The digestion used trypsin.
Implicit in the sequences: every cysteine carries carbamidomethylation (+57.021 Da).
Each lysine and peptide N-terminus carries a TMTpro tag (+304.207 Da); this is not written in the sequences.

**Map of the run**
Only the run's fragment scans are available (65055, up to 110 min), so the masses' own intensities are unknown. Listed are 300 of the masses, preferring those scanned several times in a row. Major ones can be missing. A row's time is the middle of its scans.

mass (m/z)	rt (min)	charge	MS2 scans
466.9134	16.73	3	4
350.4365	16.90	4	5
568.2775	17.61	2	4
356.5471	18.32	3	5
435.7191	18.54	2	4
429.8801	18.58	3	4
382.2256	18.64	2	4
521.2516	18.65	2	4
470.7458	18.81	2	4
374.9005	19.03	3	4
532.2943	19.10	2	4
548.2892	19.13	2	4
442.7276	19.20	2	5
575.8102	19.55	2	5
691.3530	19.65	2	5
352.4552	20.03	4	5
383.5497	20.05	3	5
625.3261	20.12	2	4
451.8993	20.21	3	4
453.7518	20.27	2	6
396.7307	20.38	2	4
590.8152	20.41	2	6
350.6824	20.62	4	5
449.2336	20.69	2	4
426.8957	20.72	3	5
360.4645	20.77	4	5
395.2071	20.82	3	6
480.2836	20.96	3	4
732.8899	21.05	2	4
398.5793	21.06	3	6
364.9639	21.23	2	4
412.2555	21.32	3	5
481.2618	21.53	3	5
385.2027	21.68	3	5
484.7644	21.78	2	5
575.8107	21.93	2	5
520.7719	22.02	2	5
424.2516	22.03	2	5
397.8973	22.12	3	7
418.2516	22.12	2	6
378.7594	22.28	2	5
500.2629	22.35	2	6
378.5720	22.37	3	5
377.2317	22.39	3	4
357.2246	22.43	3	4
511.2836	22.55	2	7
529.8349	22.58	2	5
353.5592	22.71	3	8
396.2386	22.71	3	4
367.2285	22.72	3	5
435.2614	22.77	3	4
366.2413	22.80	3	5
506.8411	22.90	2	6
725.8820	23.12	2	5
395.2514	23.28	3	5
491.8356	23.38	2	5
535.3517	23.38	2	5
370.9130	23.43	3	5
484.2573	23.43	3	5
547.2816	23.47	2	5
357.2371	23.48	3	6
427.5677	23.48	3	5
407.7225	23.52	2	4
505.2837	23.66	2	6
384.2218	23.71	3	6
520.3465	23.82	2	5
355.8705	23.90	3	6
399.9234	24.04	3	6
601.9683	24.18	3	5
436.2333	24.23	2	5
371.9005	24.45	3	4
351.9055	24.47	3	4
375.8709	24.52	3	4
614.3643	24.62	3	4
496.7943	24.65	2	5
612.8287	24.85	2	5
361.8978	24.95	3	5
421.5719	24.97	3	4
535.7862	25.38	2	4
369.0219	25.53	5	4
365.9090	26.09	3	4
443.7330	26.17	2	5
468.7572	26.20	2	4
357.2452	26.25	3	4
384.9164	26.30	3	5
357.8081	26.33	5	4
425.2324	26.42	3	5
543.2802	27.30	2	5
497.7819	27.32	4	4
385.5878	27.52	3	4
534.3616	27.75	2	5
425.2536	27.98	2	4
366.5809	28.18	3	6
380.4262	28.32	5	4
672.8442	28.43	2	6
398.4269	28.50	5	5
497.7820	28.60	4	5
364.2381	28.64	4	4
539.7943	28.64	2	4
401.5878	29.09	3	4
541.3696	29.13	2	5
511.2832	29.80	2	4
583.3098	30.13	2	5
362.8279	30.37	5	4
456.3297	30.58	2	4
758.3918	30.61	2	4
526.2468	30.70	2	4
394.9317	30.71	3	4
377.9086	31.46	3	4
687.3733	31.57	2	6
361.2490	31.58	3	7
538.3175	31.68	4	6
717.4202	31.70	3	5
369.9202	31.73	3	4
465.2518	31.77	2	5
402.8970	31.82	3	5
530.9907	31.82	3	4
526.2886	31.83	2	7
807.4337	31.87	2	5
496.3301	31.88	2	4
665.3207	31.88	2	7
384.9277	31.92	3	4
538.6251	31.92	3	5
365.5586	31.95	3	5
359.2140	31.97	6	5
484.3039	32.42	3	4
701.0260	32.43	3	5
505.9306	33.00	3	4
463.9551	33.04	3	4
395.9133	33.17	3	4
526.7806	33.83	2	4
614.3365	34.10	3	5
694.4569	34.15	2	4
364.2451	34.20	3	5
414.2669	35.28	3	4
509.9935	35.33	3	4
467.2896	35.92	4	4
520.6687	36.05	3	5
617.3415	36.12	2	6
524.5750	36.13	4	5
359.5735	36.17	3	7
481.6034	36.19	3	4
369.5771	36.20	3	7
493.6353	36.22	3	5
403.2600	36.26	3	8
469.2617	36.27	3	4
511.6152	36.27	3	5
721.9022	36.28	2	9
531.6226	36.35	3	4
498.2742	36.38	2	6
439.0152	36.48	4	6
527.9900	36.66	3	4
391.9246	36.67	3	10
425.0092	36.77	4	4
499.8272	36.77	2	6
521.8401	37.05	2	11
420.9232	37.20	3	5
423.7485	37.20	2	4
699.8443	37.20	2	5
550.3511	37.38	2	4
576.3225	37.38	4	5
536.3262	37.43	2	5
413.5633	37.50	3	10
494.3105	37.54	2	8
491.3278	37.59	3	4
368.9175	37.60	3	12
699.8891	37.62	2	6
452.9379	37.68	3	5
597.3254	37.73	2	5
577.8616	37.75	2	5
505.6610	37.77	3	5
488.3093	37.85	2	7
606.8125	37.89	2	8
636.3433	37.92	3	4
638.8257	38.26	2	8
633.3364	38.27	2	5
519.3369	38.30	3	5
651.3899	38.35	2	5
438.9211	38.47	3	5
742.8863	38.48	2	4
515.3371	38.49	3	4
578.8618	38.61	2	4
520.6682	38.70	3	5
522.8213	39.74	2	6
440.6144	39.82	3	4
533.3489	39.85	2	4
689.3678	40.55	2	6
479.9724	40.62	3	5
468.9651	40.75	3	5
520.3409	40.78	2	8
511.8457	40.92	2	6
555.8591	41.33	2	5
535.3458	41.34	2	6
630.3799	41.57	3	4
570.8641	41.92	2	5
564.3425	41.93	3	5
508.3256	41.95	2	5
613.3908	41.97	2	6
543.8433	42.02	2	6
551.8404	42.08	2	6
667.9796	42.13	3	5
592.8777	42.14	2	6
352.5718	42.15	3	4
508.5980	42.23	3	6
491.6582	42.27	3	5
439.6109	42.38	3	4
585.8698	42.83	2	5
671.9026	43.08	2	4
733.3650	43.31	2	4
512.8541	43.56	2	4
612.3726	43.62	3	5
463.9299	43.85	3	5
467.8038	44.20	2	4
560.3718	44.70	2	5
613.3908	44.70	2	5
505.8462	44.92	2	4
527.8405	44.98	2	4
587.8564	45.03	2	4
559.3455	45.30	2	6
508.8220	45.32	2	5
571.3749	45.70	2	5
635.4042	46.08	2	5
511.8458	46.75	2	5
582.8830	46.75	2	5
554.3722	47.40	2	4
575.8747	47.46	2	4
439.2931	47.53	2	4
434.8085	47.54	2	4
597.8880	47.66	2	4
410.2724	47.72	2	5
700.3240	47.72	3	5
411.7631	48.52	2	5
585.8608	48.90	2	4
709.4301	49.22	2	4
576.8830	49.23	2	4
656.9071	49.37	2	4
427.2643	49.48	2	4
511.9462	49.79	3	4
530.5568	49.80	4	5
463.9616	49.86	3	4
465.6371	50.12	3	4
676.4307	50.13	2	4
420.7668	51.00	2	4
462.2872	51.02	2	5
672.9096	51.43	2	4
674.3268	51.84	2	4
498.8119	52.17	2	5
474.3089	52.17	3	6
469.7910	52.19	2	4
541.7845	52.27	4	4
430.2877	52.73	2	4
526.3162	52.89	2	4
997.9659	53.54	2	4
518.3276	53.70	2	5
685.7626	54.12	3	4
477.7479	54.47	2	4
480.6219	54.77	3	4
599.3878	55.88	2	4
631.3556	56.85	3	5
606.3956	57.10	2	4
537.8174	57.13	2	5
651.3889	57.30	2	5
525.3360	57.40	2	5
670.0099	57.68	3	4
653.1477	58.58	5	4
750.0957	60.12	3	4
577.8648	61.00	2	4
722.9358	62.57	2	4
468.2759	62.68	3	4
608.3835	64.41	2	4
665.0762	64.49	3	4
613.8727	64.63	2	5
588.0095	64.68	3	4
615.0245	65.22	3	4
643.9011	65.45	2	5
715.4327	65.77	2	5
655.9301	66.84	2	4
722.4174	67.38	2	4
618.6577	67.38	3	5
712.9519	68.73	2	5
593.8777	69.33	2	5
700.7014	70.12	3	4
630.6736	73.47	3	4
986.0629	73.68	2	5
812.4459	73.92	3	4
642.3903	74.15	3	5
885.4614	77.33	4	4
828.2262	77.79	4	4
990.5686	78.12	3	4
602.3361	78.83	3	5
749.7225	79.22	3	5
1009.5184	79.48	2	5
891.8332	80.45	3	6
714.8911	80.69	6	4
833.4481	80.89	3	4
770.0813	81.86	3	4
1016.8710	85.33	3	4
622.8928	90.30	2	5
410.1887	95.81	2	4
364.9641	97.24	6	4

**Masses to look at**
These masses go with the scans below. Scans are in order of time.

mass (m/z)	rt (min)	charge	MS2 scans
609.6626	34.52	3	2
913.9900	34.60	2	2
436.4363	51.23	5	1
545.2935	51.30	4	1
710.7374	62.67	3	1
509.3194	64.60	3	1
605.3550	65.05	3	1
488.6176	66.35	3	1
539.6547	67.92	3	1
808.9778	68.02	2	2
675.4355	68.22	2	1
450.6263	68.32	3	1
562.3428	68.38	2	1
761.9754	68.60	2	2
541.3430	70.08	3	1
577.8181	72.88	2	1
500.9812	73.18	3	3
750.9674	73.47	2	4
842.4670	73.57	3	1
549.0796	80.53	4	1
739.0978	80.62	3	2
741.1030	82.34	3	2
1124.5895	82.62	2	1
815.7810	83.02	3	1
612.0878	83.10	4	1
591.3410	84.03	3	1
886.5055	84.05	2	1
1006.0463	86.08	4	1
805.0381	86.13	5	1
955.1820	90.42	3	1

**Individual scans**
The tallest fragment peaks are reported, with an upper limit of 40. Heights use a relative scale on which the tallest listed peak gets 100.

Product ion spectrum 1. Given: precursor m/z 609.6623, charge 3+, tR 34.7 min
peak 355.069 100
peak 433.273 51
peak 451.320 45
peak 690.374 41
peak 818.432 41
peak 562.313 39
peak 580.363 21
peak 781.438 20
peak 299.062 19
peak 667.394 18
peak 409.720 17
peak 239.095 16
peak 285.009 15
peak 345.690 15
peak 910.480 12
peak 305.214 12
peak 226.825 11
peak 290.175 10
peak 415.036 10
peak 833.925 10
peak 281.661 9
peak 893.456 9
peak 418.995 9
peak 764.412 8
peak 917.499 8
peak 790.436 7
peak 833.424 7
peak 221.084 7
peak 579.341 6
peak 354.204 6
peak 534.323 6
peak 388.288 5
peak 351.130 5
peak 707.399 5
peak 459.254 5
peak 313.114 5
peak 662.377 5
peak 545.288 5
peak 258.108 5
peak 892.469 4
Annotated peaks:
451.32,y1
580.36,y2
667.39,y3
781.44,y4
910.48,y5
433.27,b1
562.31,b2
690.37,b3
818.43,b4
917.50,b5
764.41,y4-NH3
892.47,y5-H2O
893.46,y5-NH3
545.29,b2-NH3
534.32,a2
662.38,a3
790.44,a4
258.11,int(EQ)
305.21,intact tag
Sequence: QEQQVENSEK (prob. 0.99)

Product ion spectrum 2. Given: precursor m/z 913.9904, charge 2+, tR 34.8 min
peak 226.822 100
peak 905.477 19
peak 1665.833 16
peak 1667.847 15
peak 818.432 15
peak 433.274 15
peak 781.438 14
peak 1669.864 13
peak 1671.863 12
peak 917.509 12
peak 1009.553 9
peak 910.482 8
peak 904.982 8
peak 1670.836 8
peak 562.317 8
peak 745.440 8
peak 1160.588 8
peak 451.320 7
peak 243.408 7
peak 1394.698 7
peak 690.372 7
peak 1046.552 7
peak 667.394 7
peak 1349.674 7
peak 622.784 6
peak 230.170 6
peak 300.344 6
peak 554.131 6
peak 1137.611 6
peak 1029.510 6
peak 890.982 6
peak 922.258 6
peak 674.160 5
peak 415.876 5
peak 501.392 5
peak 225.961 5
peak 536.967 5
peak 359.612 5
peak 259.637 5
The same neutral mass as scan 1, at another charge and at about the same time. The peaks in common include scan 1's b2, b3, b4, b5, y1, y3, y4 and y5.
Annotated peaks:
451.32,y1
667.39,y3
781.44,y4
910.48,y5
1009.55,y6
1137.61,y7
1394.70,y9
433.27,b1
562.32,b2
690.37,b3
818.43,b4
917.51,b5
1046.55,b6
1160.59,b7
1029.51,b6-NH3
904.98,prec-H2O^2
905.48,prec-NH3^2
Sequence: QEQQVENSEK (prob. 0.99)

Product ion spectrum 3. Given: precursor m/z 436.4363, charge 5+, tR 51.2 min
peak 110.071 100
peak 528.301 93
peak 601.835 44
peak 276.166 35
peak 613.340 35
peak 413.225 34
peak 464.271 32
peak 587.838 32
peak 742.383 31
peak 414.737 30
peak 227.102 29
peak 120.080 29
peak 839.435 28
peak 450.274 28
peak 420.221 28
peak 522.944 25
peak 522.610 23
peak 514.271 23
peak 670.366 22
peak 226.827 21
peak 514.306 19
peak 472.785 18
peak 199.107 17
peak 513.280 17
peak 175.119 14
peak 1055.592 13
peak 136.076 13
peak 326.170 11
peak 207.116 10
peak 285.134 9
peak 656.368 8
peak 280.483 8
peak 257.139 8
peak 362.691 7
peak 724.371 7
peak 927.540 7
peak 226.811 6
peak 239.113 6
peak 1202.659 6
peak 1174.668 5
Annotated peaks:
175.12,y1
276.17,y2
413.23,y3
207.12,y3^2
514.27,y4
613.34,y5
742.38,y6
839.44,y7
420.22,y7^2
280.48,y7^3
326.17,y8^3
414.74,b4^2
927.54,b5
464.27,b5^2
1055.59,b6
528.30,b6^2
1202.66,b7
601.84,b7^2
670.37,b8^2
522.61,b10^3
724.37,y6-H2O
362.69,y6-H2O^2
1174.67,a7
199.11,int(PE-CO)
227.10,int(PE)
239.11,int(TH)
257.14,int(FH-CO)
285.13,int(FH)
110.07,imm H
120.08,imm F
136.08,imm Y
522.94,b10^3 isotope
Sequence: RFYGVQFHPEVTHTR (prob. 0.99)

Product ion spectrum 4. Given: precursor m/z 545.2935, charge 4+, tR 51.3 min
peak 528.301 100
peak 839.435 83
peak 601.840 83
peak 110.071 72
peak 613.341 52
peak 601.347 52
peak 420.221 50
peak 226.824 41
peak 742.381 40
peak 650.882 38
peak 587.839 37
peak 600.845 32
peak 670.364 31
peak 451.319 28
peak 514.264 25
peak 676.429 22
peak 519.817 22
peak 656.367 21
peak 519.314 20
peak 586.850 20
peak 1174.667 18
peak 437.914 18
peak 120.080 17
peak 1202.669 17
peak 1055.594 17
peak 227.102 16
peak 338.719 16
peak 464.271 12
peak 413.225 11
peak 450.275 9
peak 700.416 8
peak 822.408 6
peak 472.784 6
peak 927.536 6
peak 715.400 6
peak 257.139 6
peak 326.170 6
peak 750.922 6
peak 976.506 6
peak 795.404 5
The same neutral mass as scan 3, at another charge and at about the same time. Recurring here: scan 3's b7^2, b8^2, y3, y5, y6, y7, y7^2 and y8^3.
Annotated peaks:
413.23,y3
613.34,y5
742.38,y6
839.44,y7
420.22,y7^2
326.17,y8^3
927.54,b5
464.27,b5^2
1055.59,b6
528.30,b6^2
1202.67,b7
601.84,b7^2
670.36,b8^2
822.41,y7-NH3
1174.67,a7
227.10,int(PE)
110.07,imm H
120.08,imm F
Sequence: RFYGVQFHPEVTHTR (prob. 0.99)

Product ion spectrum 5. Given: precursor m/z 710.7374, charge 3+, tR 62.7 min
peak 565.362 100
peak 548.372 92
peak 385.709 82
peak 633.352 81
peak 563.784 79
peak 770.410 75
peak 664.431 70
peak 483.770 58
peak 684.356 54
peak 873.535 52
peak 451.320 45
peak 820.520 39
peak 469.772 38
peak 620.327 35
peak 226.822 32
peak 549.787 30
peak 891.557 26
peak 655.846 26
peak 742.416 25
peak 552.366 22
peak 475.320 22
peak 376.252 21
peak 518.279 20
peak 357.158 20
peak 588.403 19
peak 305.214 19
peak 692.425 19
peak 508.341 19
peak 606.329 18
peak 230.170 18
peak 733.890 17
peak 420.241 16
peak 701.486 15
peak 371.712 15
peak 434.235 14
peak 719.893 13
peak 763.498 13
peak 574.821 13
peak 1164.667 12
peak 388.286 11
Annotated peaks:
451.32,y1
508.34,y2
565.36,y3
664.43,y4
763.50,y5
820.52,y6
891.56,y7
1164.67,y9
420.24,b1
633.35,b3
770.41,b4
385.71,b4^2
434.24,b5^2
483.77,b6^2
563.78,b7^2
620.33,b8^2
655.85,b9^2
684.36,b10^2
733.89,b11^2
742.42,a4
357.16,int(PVC)
305.21,intact tag
Sequence: DVNHPVCLAGVVGGK (prob. 0.99)

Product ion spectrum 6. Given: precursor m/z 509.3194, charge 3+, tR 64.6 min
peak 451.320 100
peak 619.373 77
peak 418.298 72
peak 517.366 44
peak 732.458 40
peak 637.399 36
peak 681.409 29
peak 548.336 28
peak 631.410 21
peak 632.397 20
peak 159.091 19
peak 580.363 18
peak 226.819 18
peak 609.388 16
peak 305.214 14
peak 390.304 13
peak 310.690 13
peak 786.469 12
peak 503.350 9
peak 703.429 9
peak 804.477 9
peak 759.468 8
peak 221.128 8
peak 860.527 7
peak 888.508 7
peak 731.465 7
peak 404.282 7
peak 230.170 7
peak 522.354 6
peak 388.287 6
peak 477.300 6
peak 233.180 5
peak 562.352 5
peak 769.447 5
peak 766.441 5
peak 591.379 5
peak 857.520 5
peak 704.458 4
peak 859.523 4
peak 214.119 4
Annotated peaks:
451.32,y1
580.36,y2
681.41,y3
477.30,b2
548.34,b3
619.37,b4
732.46,b5
562.35,y2-H2O
591.38,a4
704.46,a5
305.21,intact tag
Sequence: ATAALLTEK (prob. 0.65) / ATAALITEK (prob. 0.35)
The I/L forms fit the peaks equally well.
Probably mixed in: LVNQEWK (3+, m/z 508.97): b2 517.37, b3 631.41, y2 637.40, b4 759.47, y3 766.44, b5 888.51

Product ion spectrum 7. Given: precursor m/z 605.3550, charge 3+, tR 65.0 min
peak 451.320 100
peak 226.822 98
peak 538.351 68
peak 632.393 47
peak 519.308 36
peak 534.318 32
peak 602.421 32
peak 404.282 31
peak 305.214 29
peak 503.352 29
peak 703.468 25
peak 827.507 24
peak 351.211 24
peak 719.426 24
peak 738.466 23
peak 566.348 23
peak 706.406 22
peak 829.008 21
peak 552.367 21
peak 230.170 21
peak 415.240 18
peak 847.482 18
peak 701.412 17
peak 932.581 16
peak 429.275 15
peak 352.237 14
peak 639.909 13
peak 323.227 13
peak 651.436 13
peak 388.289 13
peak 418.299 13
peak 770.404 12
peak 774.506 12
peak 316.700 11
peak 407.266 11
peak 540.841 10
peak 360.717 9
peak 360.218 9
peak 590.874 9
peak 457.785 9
Annotated peaks:
451.32,y1
538.35,y2
651.44,y3
738.47,y4
404.28,b1
519.31,b2
632.39,b3
719.43,b4
847.48,b5
701.41,b4-H2O
305.21,intact tag
Sequence: VDLSQASASLSK (prob. 0.99)

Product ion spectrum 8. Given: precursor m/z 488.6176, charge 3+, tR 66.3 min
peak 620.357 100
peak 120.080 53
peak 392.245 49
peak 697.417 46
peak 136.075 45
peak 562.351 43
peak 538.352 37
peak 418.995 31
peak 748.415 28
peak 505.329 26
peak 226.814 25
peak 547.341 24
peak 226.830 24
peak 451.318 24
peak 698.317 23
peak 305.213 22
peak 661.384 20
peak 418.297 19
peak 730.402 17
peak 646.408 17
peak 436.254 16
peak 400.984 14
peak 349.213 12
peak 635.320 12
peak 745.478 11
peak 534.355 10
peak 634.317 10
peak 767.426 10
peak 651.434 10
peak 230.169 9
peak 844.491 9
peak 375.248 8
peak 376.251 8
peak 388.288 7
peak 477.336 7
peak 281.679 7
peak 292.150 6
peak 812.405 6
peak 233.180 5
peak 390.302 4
Annotated peaks:
451.32,y1
534.36,y2
697.42,y3
349.21,y3^2
844.49,y4
392.25,b1
505.33,b2
620.36,b3
767.43,b4
477.34,a2
120.08,imm F
136.08,imm Y
305.21,intact tag
Sequence: SIDFYT[-18.0106]K (prob. 0.90)

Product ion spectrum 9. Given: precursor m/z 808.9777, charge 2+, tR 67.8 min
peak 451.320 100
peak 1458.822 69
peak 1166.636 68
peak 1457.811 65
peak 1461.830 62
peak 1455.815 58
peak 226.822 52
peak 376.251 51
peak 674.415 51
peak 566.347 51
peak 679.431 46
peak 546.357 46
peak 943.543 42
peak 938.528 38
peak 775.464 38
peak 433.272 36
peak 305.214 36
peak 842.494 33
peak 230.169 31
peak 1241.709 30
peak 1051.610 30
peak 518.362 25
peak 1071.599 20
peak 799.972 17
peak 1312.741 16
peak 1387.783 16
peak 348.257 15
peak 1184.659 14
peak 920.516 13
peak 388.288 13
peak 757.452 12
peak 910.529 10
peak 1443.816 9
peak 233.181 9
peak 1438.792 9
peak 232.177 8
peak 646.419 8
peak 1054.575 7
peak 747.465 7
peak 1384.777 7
Annotated peaks:
451.32,y1
566.35,y2
679.43,y3
842.49,y4
943.54,y5
1071.60,y6
1241.71,y8
376.25,b1
433.27,b2
546.36,b3
674.42,b4
775.46,b5
938.53,b6
1051.61,b7
1166.64,b8
1054.58,y6-NH3
757.45,b5-H2O
920.52,b6-H2O
348.26,a1
518.36,a3
646.42,a4
747.47,a5
910.53,a6
799.97,prec-H2O^2
305.21,intact tag
Sequence: AGLQTYLDK (prob. 0.99)

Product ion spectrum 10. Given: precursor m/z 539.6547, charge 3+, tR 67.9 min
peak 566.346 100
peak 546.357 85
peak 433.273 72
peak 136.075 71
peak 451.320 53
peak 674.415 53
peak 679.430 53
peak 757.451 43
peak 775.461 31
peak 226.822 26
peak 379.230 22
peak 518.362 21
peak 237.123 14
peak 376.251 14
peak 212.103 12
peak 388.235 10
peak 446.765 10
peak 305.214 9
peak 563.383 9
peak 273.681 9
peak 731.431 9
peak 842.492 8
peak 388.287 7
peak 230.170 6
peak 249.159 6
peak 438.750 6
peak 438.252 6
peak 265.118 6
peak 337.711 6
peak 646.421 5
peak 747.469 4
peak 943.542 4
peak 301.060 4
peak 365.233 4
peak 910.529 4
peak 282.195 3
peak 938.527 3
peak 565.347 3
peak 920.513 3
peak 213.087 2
Same neutral mass as scan 9, at another charge and at about the same time. The peaks in common include scan 9's b4, b5, b6, y1, y2, y3, y4 and y5.
Annotated peaks:
451.32,y1
566.35,y2
679.43,y3
842.49,y4
943.54,y5
376.25,b1
433.27,b2
546.36,b3
674.42,b4
775.46,b5
938.53,b6
757.45,b5-H2O
920.51,b6-H2O
518.36,a3
646.42,a4
747.47,a5
910.53,a6
237.12,int(TY-CO)
265.12,int(TY)
136.08,imm Y
305.21,intact tag
Sequence: AGLQTYLDK (prob. 0.99)

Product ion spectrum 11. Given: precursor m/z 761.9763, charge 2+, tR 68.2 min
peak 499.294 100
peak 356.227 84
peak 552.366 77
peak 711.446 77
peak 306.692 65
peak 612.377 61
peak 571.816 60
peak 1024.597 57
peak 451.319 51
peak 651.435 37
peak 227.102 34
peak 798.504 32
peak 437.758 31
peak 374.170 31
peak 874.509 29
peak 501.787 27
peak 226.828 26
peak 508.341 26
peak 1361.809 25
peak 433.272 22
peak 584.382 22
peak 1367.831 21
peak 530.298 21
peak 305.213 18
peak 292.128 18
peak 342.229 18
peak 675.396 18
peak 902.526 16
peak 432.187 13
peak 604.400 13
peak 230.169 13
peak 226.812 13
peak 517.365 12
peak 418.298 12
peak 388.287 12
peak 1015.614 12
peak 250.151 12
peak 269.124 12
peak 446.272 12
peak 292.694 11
Annotated peaks:
451.32,y1
508.34,y2
433.27,b1
675.40,b3
902.53,b6
1015.61,b7
604.40,y3-NH3
305.21,intact tag
Sequence: QELGGLLGK (prob. 0.35) / QIELNIGK (prob. 0.35) / something unlisted (prob. 0.30)
The evidence is split between these peptides.
Probably mixed in: GHIVYQGTVPEFVTK (3+, m/z 761.77): b2 499.29, y2 552.37, b3 612.38, y3 651.44, b4 711.45, y4 798.50, b5 874.51, y6 1024.60

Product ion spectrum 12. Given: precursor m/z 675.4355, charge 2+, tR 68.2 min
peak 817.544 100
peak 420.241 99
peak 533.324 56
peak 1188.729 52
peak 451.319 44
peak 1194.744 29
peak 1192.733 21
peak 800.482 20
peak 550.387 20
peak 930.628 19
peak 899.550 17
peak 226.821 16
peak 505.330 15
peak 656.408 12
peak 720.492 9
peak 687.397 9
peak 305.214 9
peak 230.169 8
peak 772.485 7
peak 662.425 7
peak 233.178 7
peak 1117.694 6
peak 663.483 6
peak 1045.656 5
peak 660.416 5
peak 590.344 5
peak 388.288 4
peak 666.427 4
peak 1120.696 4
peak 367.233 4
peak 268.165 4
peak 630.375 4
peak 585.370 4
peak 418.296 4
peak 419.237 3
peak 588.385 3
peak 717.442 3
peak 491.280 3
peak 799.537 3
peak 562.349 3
Annotated peaks:
451.32,y1
550.39,y2
720.49,y4
817.54,y5
930.63,y6
420.24,b1
533.32,b2
630.38,b3
687.40,b4
800.48,b5
899.55,b6
505.33,a2
772.49,a5
666.43,prec-H2O^2
268.17,int(IPG)
367.23,int(PGLV)
305.21,intact tag
Sequence: DIPGLVK (prob. 0.99)

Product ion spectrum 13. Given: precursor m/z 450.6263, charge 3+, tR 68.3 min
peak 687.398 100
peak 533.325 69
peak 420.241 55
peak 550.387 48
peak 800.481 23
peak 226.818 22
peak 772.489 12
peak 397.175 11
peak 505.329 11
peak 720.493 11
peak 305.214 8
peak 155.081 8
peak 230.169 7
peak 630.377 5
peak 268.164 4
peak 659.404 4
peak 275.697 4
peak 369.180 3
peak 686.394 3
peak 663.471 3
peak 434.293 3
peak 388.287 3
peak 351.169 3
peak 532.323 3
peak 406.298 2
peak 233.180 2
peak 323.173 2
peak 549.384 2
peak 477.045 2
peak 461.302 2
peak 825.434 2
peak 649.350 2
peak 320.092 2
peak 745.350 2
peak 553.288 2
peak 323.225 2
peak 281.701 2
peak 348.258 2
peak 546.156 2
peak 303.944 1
Same neutral mass as scan 12, in a different charge state and at about the same time. Recurring here: scan 12's b1, b2, b3, b4, b5, y2 and y4.
Annotated peaks:
550.39,y2
275.70,y2^2
663.47,y3
720.49,y4
420.24,b1
533.33,b2
630.38,b3
687.40,b4
800.48,b5
434.29,y1-NH3
505.33,a2
659.40,a4
772.49,a5
155.08,int(PG)
268.16,int(IPG)
305.21,intact tag
Sequence: DIPGLVK (prob. 0.95)

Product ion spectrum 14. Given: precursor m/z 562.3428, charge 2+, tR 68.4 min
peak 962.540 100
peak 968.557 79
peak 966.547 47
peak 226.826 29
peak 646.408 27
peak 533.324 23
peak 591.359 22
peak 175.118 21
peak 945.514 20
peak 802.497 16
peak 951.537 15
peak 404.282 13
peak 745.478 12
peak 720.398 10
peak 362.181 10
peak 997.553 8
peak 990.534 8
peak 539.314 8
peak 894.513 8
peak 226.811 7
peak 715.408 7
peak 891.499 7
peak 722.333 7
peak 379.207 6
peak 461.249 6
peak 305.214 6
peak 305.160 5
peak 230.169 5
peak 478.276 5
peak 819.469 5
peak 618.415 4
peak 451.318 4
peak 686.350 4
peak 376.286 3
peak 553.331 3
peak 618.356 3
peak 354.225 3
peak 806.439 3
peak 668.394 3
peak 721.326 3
Annotated peaks:
175.12,y1
379.21,y3
478.28,y4
591.36,y5
720.40,y6
404.28,b1
533.32,b2
646.41,b3
745.48,b4
802.50,b5
305.16,y2-NH3
362.18,y3-NH3
461.25,y4-NH3
376.29,a1
618.42,a3
305.21,intact tag
Sequence: VEIVGFR (prob. 0.99)

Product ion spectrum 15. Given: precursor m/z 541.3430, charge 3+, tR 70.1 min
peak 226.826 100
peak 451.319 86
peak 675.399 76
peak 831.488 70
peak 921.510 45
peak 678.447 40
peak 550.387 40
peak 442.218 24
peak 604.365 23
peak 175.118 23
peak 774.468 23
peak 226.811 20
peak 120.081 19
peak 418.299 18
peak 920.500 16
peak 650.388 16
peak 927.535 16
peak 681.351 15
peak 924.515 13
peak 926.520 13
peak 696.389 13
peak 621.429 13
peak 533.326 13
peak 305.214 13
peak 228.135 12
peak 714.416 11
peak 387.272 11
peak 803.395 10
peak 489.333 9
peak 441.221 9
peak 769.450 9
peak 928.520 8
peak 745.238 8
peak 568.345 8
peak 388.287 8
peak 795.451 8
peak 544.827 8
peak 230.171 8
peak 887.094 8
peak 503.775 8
Annotated peaks:
451.32,y1
550.39,y2
621.43,y3
678.45,y4
418.30,b1
489.33,b2
604.37,b3
675.40,b4
774.47,b5
831.49,b6
228.14,int(AVG)
305.21,intact tag
Sequence: LAN[+0.9840]AVGIGAVK (prob. 0.99)

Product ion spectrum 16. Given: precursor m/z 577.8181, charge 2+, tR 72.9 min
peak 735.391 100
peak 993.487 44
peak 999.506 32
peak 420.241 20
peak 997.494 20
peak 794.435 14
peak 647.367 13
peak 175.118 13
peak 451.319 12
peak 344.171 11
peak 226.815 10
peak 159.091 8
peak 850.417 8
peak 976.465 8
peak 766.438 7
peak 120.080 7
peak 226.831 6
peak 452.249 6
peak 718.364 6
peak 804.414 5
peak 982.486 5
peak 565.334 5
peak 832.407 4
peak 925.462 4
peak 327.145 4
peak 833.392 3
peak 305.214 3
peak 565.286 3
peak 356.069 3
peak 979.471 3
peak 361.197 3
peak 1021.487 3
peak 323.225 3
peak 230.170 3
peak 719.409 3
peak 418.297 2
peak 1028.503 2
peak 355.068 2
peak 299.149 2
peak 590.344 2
Annotated peaks:
175.12,y1
361.20,y2
565.29,y4
735.39,y6
420.24,b1
590.34,b3
647.37,b4
794.44,b5
344.17,y2-NH3
718.36,y6-NH3
766.44,a5
120.08,imm F
159.09,imm W
305.21,intact tag
Sequence: N[+0.9840]GLGFWR (prob. 0.98)

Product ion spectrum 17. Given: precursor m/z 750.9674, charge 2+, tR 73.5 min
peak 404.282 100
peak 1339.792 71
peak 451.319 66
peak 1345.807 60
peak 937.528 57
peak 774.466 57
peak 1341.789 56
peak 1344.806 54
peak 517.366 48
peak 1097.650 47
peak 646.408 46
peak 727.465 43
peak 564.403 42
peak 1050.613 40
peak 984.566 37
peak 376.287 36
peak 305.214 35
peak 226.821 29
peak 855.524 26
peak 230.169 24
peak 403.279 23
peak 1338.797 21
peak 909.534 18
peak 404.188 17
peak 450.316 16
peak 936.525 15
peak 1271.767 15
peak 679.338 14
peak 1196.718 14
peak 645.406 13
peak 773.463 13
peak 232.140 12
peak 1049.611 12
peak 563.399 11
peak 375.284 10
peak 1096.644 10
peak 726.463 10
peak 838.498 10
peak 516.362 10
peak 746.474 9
Annotated peaks:
451.32,y1
564.40,y2
727.47,y3
855.52,y4
984.57,y5
1097.65,y6
404.28,b1
517.37,b2
646.41,b3
774.47,b4
937.53,b5
1050.61,b6
838.50,y4-NH3
376.29,a1
746.47,a4
909.53,a5
305.21,intact tag
Sequence: VIEQYLK (prob. 0.99)

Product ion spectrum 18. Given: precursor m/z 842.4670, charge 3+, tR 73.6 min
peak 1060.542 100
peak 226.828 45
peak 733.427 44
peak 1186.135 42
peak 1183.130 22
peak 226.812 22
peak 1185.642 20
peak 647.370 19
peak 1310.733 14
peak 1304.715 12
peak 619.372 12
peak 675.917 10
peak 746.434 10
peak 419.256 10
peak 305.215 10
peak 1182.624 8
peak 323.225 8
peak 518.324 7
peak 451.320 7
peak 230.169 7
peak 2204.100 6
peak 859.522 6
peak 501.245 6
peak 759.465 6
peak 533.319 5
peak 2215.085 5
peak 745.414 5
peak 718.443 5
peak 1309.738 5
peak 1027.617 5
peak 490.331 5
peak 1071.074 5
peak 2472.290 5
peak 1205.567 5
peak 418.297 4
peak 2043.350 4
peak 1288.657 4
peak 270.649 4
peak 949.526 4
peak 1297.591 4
Annotated peaks:
501.25,y3
1060.54,y8
1288.66,y10
419.26,b1
518.32,b2
647.37,b3
619.37,b6^2
675.92,b7^2
733.43,b8^2
490.33,a2
718.44,int(GKID)
305.22,intact tag
Sequence: NVETGKIDPTFTIYYR (prob. 0.90)

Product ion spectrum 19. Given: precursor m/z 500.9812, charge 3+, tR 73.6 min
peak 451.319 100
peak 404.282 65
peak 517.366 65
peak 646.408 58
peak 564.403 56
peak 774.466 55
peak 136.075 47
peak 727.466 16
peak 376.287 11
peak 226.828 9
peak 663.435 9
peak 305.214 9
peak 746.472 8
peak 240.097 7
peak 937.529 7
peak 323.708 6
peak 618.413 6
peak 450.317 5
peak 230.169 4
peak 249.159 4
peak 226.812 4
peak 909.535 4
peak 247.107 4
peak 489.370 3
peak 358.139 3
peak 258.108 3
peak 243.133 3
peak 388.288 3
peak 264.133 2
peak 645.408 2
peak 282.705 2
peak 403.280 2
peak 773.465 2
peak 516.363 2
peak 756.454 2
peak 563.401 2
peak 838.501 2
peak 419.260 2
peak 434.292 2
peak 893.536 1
The same neutral mass as scan 17, in a different charge state and at about the same time. The peaks in common include that scan's b1, b2, b3, b4, b5, y1, y2 and y3.
Annotated peaks:
451.32,y1
564.40,y2
282.71,y2^2
727.47,y3
404.28,b1
517.37,b2
646.41,b3
774.47,b4
937.53,b5
434.29,y1-NH3
838.50,y4-NH3
756.45,b4-H2O
376.29,a1
489.37,a2
618.41,a3
746.47,a4
909.54,a5
240.10,int(EQ-H2O)
243.13,int(IE)
258.11,int(EQ)
136.08,imm Y
305.21,intact tag
Sequence: VIEQYLK (prob. 0.99)

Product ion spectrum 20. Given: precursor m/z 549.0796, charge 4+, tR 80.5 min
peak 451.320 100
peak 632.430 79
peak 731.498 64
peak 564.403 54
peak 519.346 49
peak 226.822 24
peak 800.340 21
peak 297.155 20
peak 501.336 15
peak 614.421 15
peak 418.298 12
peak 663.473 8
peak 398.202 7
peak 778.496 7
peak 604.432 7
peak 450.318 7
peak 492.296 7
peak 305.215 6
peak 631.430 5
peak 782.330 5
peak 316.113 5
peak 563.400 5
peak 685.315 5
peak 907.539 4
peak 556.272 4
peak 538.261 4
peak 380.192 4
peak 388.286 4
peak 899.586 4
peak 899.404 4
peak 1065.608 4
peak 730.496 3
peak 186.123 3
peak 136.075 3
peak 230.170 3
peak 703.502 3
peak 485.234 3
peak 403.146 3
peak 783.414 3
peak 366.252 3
Annotated peaks:
451.32,y1
564.40,y2
663.47,y3
778.50,y4
907.54,y5
1065.61,y7
418.30,b1
519.35,b2
632.43,b3
731.50,b4
899.59,b6
501.34,b2-H2O
614.42,b3-H2O
604.43,a3
703.50,a4
297.16,int(PAQ)
316.11,int(AED)
398.20,int(PAQT)
403.15,int(SAED)
485.23,int(PAQTS)
556.27,int(PAQTSA)
305.22,intact tag
Sequence: LTIVPAQTSAEDVLK (prob. 0.99)

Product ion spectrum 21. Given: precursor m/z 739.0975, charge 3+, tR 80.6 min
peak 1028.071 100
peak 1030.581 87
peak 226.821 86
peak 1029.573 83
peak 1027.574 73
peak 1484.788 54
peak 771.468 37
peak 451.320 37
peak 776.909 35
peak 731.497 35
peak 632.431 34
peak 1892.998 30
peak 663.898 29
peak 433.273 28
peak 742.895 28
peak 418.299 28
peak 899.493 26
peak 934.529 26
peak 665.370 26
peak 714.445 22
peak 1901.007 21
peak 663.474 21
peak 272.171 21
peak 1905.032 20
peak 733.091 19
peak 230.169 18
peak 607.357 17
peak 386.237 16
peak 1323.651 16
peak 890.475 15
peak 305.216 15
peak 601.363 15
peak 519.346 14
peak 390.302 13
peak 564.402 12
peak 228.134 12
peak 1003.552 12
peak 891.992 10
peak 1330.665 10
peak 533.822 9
Compared with scan 20, this peptide measures about 21.98 Da heavier. Shared peaks include that scan's b1, b2, b3, b4, y1, y2 and y3.
Annotated peaks:
451.32,y1
564.40,y2
663.47,y3
1484.79,y11
742.90,y11^2
899.49,y14^2
418.30,b1
519.35,b2
632.43,b3
731.50,b4
390.30,a1
733.09,prec-H2O^3
305.22,intact tag
Sequence: LTIVPAQTSAEDVLK, carrying a sodium ion in place of a proton (+21.982 Da) at an undetermined site (prob. 0.90)

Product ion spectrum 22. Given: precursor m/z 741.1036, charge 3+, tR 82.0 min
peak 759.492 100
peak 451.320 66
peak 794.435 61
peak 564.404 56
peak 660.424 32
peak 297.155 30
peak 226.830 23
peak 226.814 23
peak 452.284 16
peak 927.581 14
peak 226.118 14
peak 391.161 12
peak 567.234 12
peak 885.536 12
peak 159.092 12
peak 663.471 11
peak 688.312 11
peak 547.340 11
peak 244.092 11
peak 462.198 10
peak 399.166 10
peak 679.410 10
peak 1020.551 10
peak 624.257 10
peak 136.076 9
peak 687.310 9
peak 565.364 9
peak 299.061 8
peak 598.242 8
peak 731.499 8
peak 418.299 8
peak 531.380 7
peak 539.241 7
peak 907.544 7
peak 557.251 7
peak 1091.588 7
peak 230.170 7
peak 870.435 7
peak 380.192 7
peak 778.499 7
Relative to scan 20, this peptide measures about 28.00 Da heavier. Shared peaks include scan 20's b1, y1, y2, y3, y4 and y5. Moved by the same mass: scan 20's b2 to 547.34, b3 to 660.42, b4 to 759.49, b6 to 927.58.
Annotated peaks:
451.32,y1
564.40,y2
663.47,y3
778.50,y4
907.54,y5
418.30,b1
547.34,b2
660.42,b3
759.49,b4
927.58,b6
731.50,a4
297.16,int(PAQ)
Sequence: LT[+27.9949]IVPAQTSAEDVLK (prob. 0.90)

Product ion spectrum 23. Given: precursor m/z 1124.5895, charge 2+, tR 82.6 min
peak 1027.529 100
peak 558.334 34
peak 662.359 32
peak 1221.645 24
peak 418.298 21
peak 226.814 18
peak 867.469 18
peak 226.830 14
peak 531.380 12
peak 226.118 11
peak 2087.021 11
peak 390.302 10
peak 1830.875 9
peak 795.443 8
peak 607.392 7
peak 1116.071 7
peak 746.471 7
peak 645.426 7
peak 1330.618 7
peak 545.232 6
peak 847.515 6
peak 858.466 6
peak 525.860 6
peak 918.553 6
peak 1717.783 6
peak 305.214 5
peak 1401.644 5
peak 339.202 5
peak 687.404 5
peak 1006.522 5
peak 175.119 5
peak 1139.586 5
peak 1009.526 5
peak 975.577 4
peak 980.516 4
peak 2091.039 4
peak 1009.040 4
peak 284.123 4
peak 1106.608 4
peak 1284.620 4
Annotated peaks:
175.12,y1
558.33,y5
1027.53,y9
1330.62,y12
1401.64,y13
1717.78,y16
1830.88,y17
418.30,b1
531.38,b2
645.43,b3
746.47,b4
847.52,b5
918.55,b6
975.58,b7
1106.61,b8
1221.65,b9
1009.53,y9-H2O
390.30,a1
1116.07,prec-NH3^2
284.12,int(DPA)
305.21,intact tag
Sequence: LLNTTAGMDPAWDAAIQR (prob. 0.99)

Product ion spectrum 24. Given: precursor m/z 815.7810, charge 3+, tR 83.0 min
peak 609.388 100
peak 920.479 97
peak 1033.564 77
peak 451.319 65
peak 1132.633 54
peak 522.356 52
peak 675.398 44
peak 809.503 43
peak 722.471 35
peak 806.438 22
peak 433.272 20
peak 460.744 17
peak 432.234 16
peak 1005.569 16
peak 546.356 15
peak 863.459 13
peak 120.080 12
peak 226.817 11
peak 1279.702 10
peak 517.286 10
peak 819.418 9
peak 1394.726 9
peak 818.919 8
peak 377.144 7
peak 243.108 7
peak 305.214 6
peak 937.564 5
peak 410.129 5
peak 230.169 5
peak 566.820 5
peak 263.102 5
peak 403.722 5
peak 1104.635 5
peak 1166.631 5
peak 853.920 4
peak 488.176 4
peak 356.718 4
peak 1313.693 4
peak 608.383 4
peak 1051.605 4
Annotated peaks:
451.32,y1
522.36,y2
609.39,y3
722.47,y4
809.50,y5
937.56,y6
1051.61,y7
1166.63,y8
1313.69,y9
433.27,b1
546.36,b2
675.40,b3
806.44,b4
863.46,b5
920.48,b6
1033.56,b7
1132.63,b8
1279.70,b9
1394.73,b10
1005.57,a7
1104.64,a8
243.11,int(NQ)
263.10,int(FD)
377.14,int(FDN)
120.08,imm F
305.21,intact tag
Sequence: QLEMGGLVFDNQSLSAK (prob. 0.99)

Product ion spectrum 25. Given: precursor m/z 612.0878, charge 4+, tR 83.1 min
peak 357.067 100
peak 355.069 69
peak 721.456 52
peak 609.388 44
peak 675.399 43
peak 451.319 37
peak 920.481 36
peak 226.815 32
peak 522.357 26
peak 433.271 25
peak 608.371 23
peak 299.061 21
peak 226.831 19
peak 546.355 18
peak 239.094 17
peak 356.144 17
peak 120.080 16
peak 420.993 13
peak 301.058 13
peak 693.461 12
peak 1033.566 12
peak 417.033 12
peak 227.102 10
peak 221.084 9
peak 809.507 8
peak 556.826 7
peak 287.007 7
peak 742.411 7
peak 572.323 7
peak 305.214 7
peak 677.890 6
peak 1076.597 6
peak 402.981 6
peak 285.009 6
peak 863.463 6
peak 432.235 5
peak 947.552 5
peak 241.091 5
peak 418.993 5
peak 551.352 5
Same neutral mass as scan 24, in a different charge state and at about the same time. The peaks in common include scan 24's b3, b5, b6, b7, y1, y2, y3 and y5.
Annotated peaks:
451.32,y1
522.36,y2
609.39,y3
809.51,y5
433.27,b1
546.36,b2
675.40,b3
863.46,b5
920.48,b6
1033.57,b7
120.08,imm F
305.21,intact tag
Sequence: QLEMGGLVFDNQSLSAK (prob. 0.99)

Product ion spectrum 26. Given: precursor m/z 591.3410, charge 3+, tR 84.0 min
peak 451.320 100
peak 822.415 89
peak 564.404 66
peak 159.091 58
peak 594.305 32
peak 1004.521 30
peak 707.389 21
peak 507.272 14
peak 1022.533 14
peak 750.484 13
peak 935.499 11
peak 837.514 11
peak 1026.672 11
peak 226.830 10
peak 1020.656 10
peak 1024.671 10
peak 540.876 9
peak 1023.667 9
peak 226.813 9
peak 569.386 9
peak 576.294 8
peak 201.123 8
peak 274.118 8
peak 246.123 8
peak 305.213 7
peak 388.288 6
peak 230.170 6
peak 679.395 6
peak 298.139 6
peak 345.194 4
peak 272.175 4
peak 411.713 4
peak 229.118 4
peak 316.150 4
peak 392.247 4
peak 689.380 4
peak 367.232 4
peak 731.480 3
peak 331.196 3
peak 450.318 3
Annotated peaks:
451.32,y1
564.40,y2
750.48,y3
837.51,y4
392.25,b1
507.27,b2
594.31,b3
707.39,b4
822.42,b5
935.50,b6
1022.53,b7
367.23,y3-NH3^2
576.29,b3-H2O
689.38,b4-H2O
1004.52,b7-H2O
679.40,a4
201.12,int(SL)
229.12,int(LD)
246.12,int(SW-CO)
274.12,int(SW)
298.14,int(DSL-H2O)
316.15,int(DSL)
159.09,imm W
305.21,intact tag
Sequence: SDSLDISWLK (prob. 0.99)

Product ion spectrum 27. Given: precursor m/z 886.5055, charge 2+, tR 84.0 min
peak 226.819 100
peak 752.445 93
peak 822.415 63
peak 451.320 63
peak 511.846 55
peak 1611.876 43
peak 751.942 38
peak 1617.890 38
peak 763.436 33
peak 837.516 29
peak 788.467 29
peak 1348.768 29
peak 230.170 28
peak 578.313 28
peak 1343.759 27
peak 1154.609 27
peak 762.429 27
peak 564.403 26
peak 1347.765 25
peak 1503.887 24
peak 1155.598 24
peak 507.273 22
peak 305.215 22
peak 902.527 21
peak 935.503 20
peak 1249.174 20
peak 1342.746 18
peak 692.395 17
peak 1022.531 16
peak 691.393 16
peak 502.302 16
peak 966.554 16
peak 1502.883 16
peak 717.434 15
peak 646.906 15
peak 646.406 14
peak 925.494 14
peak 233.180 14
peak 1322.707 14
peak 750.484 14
The same neutral mass as scan 26, at another charge and at about the same time. Recurring here: scan 26's b2, b5, b6, b7, y1, y2, y3 and y4.
Annotated peaks:
451.32,y1
564.40,y2
750.48,y3
837.52,y4
507.27,b2
822.42,b5
935.50,b6
1022.53,b7
305.22,intact tag
Sequence: SDSLDISWLK (prob. 0.99)

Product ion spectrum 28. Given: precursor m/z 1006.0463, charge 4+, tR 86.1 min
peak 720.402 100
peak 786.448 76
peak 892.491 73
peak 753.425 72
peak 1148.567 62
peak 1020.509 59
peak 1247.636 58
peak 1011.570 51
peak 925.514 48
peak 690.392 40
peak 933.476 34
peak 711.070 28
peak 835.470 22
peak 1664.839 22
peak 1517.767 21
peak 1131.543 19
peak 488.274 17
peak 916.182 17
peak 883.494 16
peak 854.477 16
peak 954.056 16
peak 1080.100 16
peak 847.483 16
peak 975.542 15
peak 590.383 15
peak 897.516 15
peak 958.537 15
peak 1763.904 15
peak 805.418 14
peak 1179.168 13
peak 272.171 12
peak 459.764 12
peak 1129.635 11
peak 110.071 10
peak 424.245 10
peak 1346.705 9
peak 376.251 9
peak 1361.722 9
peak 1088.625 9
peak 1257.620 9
Annotated peaks:
272.17,y2
690.39,y6
805.42,y7
933.48,y9
1020.51,y10
1148.57,y11
1247.64,y12
1346.71,y13
1517.77,y15
1664.84,y16
1763.90,y17
376.25,b1
590.38,b3
847.48,b5
975.54,b7
1088.63,b8
1361.72,b11
897.52,b12^2
954.06,b13^2
1011.57,b14^2
1080.10,b15^2
720.40,b15^3
1129.64,b16^2
753.43,b16^3
1179.17,b17^2
786.45,b17^3
835.47,b18^3
854.48,b19^3
892.49,b20^3
925.51,b21^3
958.54,b22^3
1131.54,y11-NH3
110.07,imm H
Sequence: ATLEQAGLSADKIDHVVFGNVVQSGADAAYLPR (prob. 0.99)

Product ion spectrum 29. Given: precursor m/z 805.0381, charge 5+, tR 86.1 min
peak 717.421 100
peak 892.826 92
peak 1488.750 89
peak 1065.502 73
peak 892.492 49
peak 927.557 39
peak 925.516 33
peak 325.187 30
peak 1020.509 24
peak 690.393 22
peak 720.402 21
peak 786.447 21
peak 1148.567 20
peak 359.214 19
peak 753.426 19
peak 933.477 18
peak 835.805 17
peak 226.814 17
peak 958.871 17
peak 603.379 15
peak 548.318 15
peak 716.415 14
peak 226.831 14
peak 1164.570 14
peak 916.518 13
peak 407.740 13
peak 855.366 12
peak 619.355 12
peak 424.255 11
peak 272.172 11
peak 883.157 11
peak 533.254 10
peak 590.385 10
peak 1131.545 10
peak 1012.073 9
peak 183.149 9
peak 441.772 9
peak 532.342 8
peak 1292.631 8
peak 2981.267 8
Same neutral mass as scan 28, at another charge and at about the same time. Recurring here: scan 28's b17^3, b20^3, b21^3, y2, y6, y9, y10 and y11.
Annotated peaks:
272.17,y2
548.32,y4
619.36,y5
690.39,y6
933.48,y9
1020.51,y10
1148.57,y11
590.39,b3
720.40,b15^3
753.43,b16^3
786.45,b17^3
892.49,b20^3
925.52,b21^3
1131.55,y11-NH3
892.83,b20^3 isotope
Sequence: ATLEQAGLSADKIDHVVFGNVVQSGADAAYLPR (prob. 0.90)
Probably mixed in: LNANPIPVQVPIGMEDTFR (3+, m/z 805.77): b2 532.34, b3 603.38, b4 717.42, y7 855.37, b6 927.56, y9 1065.50, y10 1164.57, y11 1292.63, y13 1488.75

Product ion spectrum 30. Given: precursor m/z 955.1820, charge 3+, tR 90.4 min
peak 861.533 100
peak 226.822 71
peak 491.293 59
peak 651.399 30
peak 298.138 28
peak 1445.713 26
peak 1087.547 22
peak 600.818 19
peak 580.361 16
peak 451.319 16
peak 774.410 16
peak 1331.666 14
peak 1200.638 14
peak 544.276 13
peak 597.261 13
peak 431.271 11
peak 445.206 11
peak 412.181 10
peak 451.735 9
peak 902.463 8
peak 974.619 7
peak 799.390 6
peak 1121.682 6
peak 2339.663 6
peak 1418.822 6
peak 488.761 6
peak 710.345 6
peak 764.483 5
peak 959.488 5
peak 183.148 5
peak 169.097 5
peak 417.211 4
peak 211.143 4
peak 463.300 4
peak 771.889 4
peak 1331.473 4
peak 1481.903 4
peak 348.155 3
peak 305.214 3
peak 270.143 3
Annotated peaks:
451.32,y1
580.36,y2
651.40,y3
764.48,y4
861.53,y5
431.27,y5^2
974.62,y6
1121.68,y7
1418.82,y10
491.29,b1
774.41,b4
902.46,b5
959.49,b6
1087.55,b7
1200.64,b8
1331.67,b9
1445.71,b10
463.30,a1
169.10,int(PA)
183.15,int(IP-CO)
211.14,int(IP)
298.14,int(PAE)
348.16,int(AEF)
412.18,int(PGEQ)
445.21,int(PAEF)
597.26,int(PGEQGQ)
305.21,intact tag
Sequence: WPGEQGQIMNPAEFIPLAEK (prob. 0.99)

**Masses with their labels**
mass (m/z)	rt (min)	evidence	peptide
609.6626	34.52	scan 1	QEQQVENSEK
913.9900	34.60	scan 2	QEQQVENSEK
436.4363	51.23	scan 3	RFYGVQFHPEVTHTR
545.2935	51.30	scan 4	RFYGVQFHPEVTHTR
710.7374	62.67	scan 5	DVNHPVCLAGVVGGK
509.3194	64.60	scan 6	ATAALLTEK (I or L uncertain)
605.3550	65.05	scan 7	VDLSQASASLSK
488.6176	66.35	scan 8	SIDFYT[-18.0106]K
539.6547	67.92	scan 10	AGLQTYLDK
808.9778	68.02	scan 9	AGLQTYLDK
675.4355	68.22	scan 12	DIPGLVK
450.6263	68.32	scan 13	DIPGLVK
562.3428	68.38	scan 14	VEIVGFR
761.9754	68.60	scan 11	QELGGLLGK (only a guess)
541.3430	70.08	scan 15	LAN[+0.9840]AVGIGAVK
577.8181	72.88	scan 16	N[+0.9840]GLGFWR
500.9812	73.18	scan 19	VIEQYLK
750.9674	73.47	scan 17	VIEQYLK
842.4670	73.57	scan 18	NVETGKIDPTFTIYYR
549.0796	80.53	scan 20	LTIVPAQTSAEDVLK
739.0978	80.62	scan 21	LTIVPAQTSAEDVLK + a sodium ion in place of a proton (+21.982 Da) (site open)
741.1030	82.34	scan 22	LT[+27.9949]IVPAQTSAEDVLK
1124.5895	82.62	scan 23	LLNTTAGMDPAWDAAIQR
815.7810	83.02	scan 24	QLEMGGLVFDNQSLSAK
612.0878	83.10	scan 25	QLEMGGLVFDNQSLSAK
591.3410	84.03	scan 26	SDSLDISWLK
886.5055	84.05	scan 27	SDSLDISWLK
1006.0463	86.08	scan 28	ATLEQAGLSADKIDHVVFGNVVQSGADAAYLPR
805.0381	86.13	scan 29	ATLEQAGLSADKIDHVVFGNVVQSGADAAYLPR
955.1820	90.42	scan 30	WPGEQGQIMNPAEFIPLAEK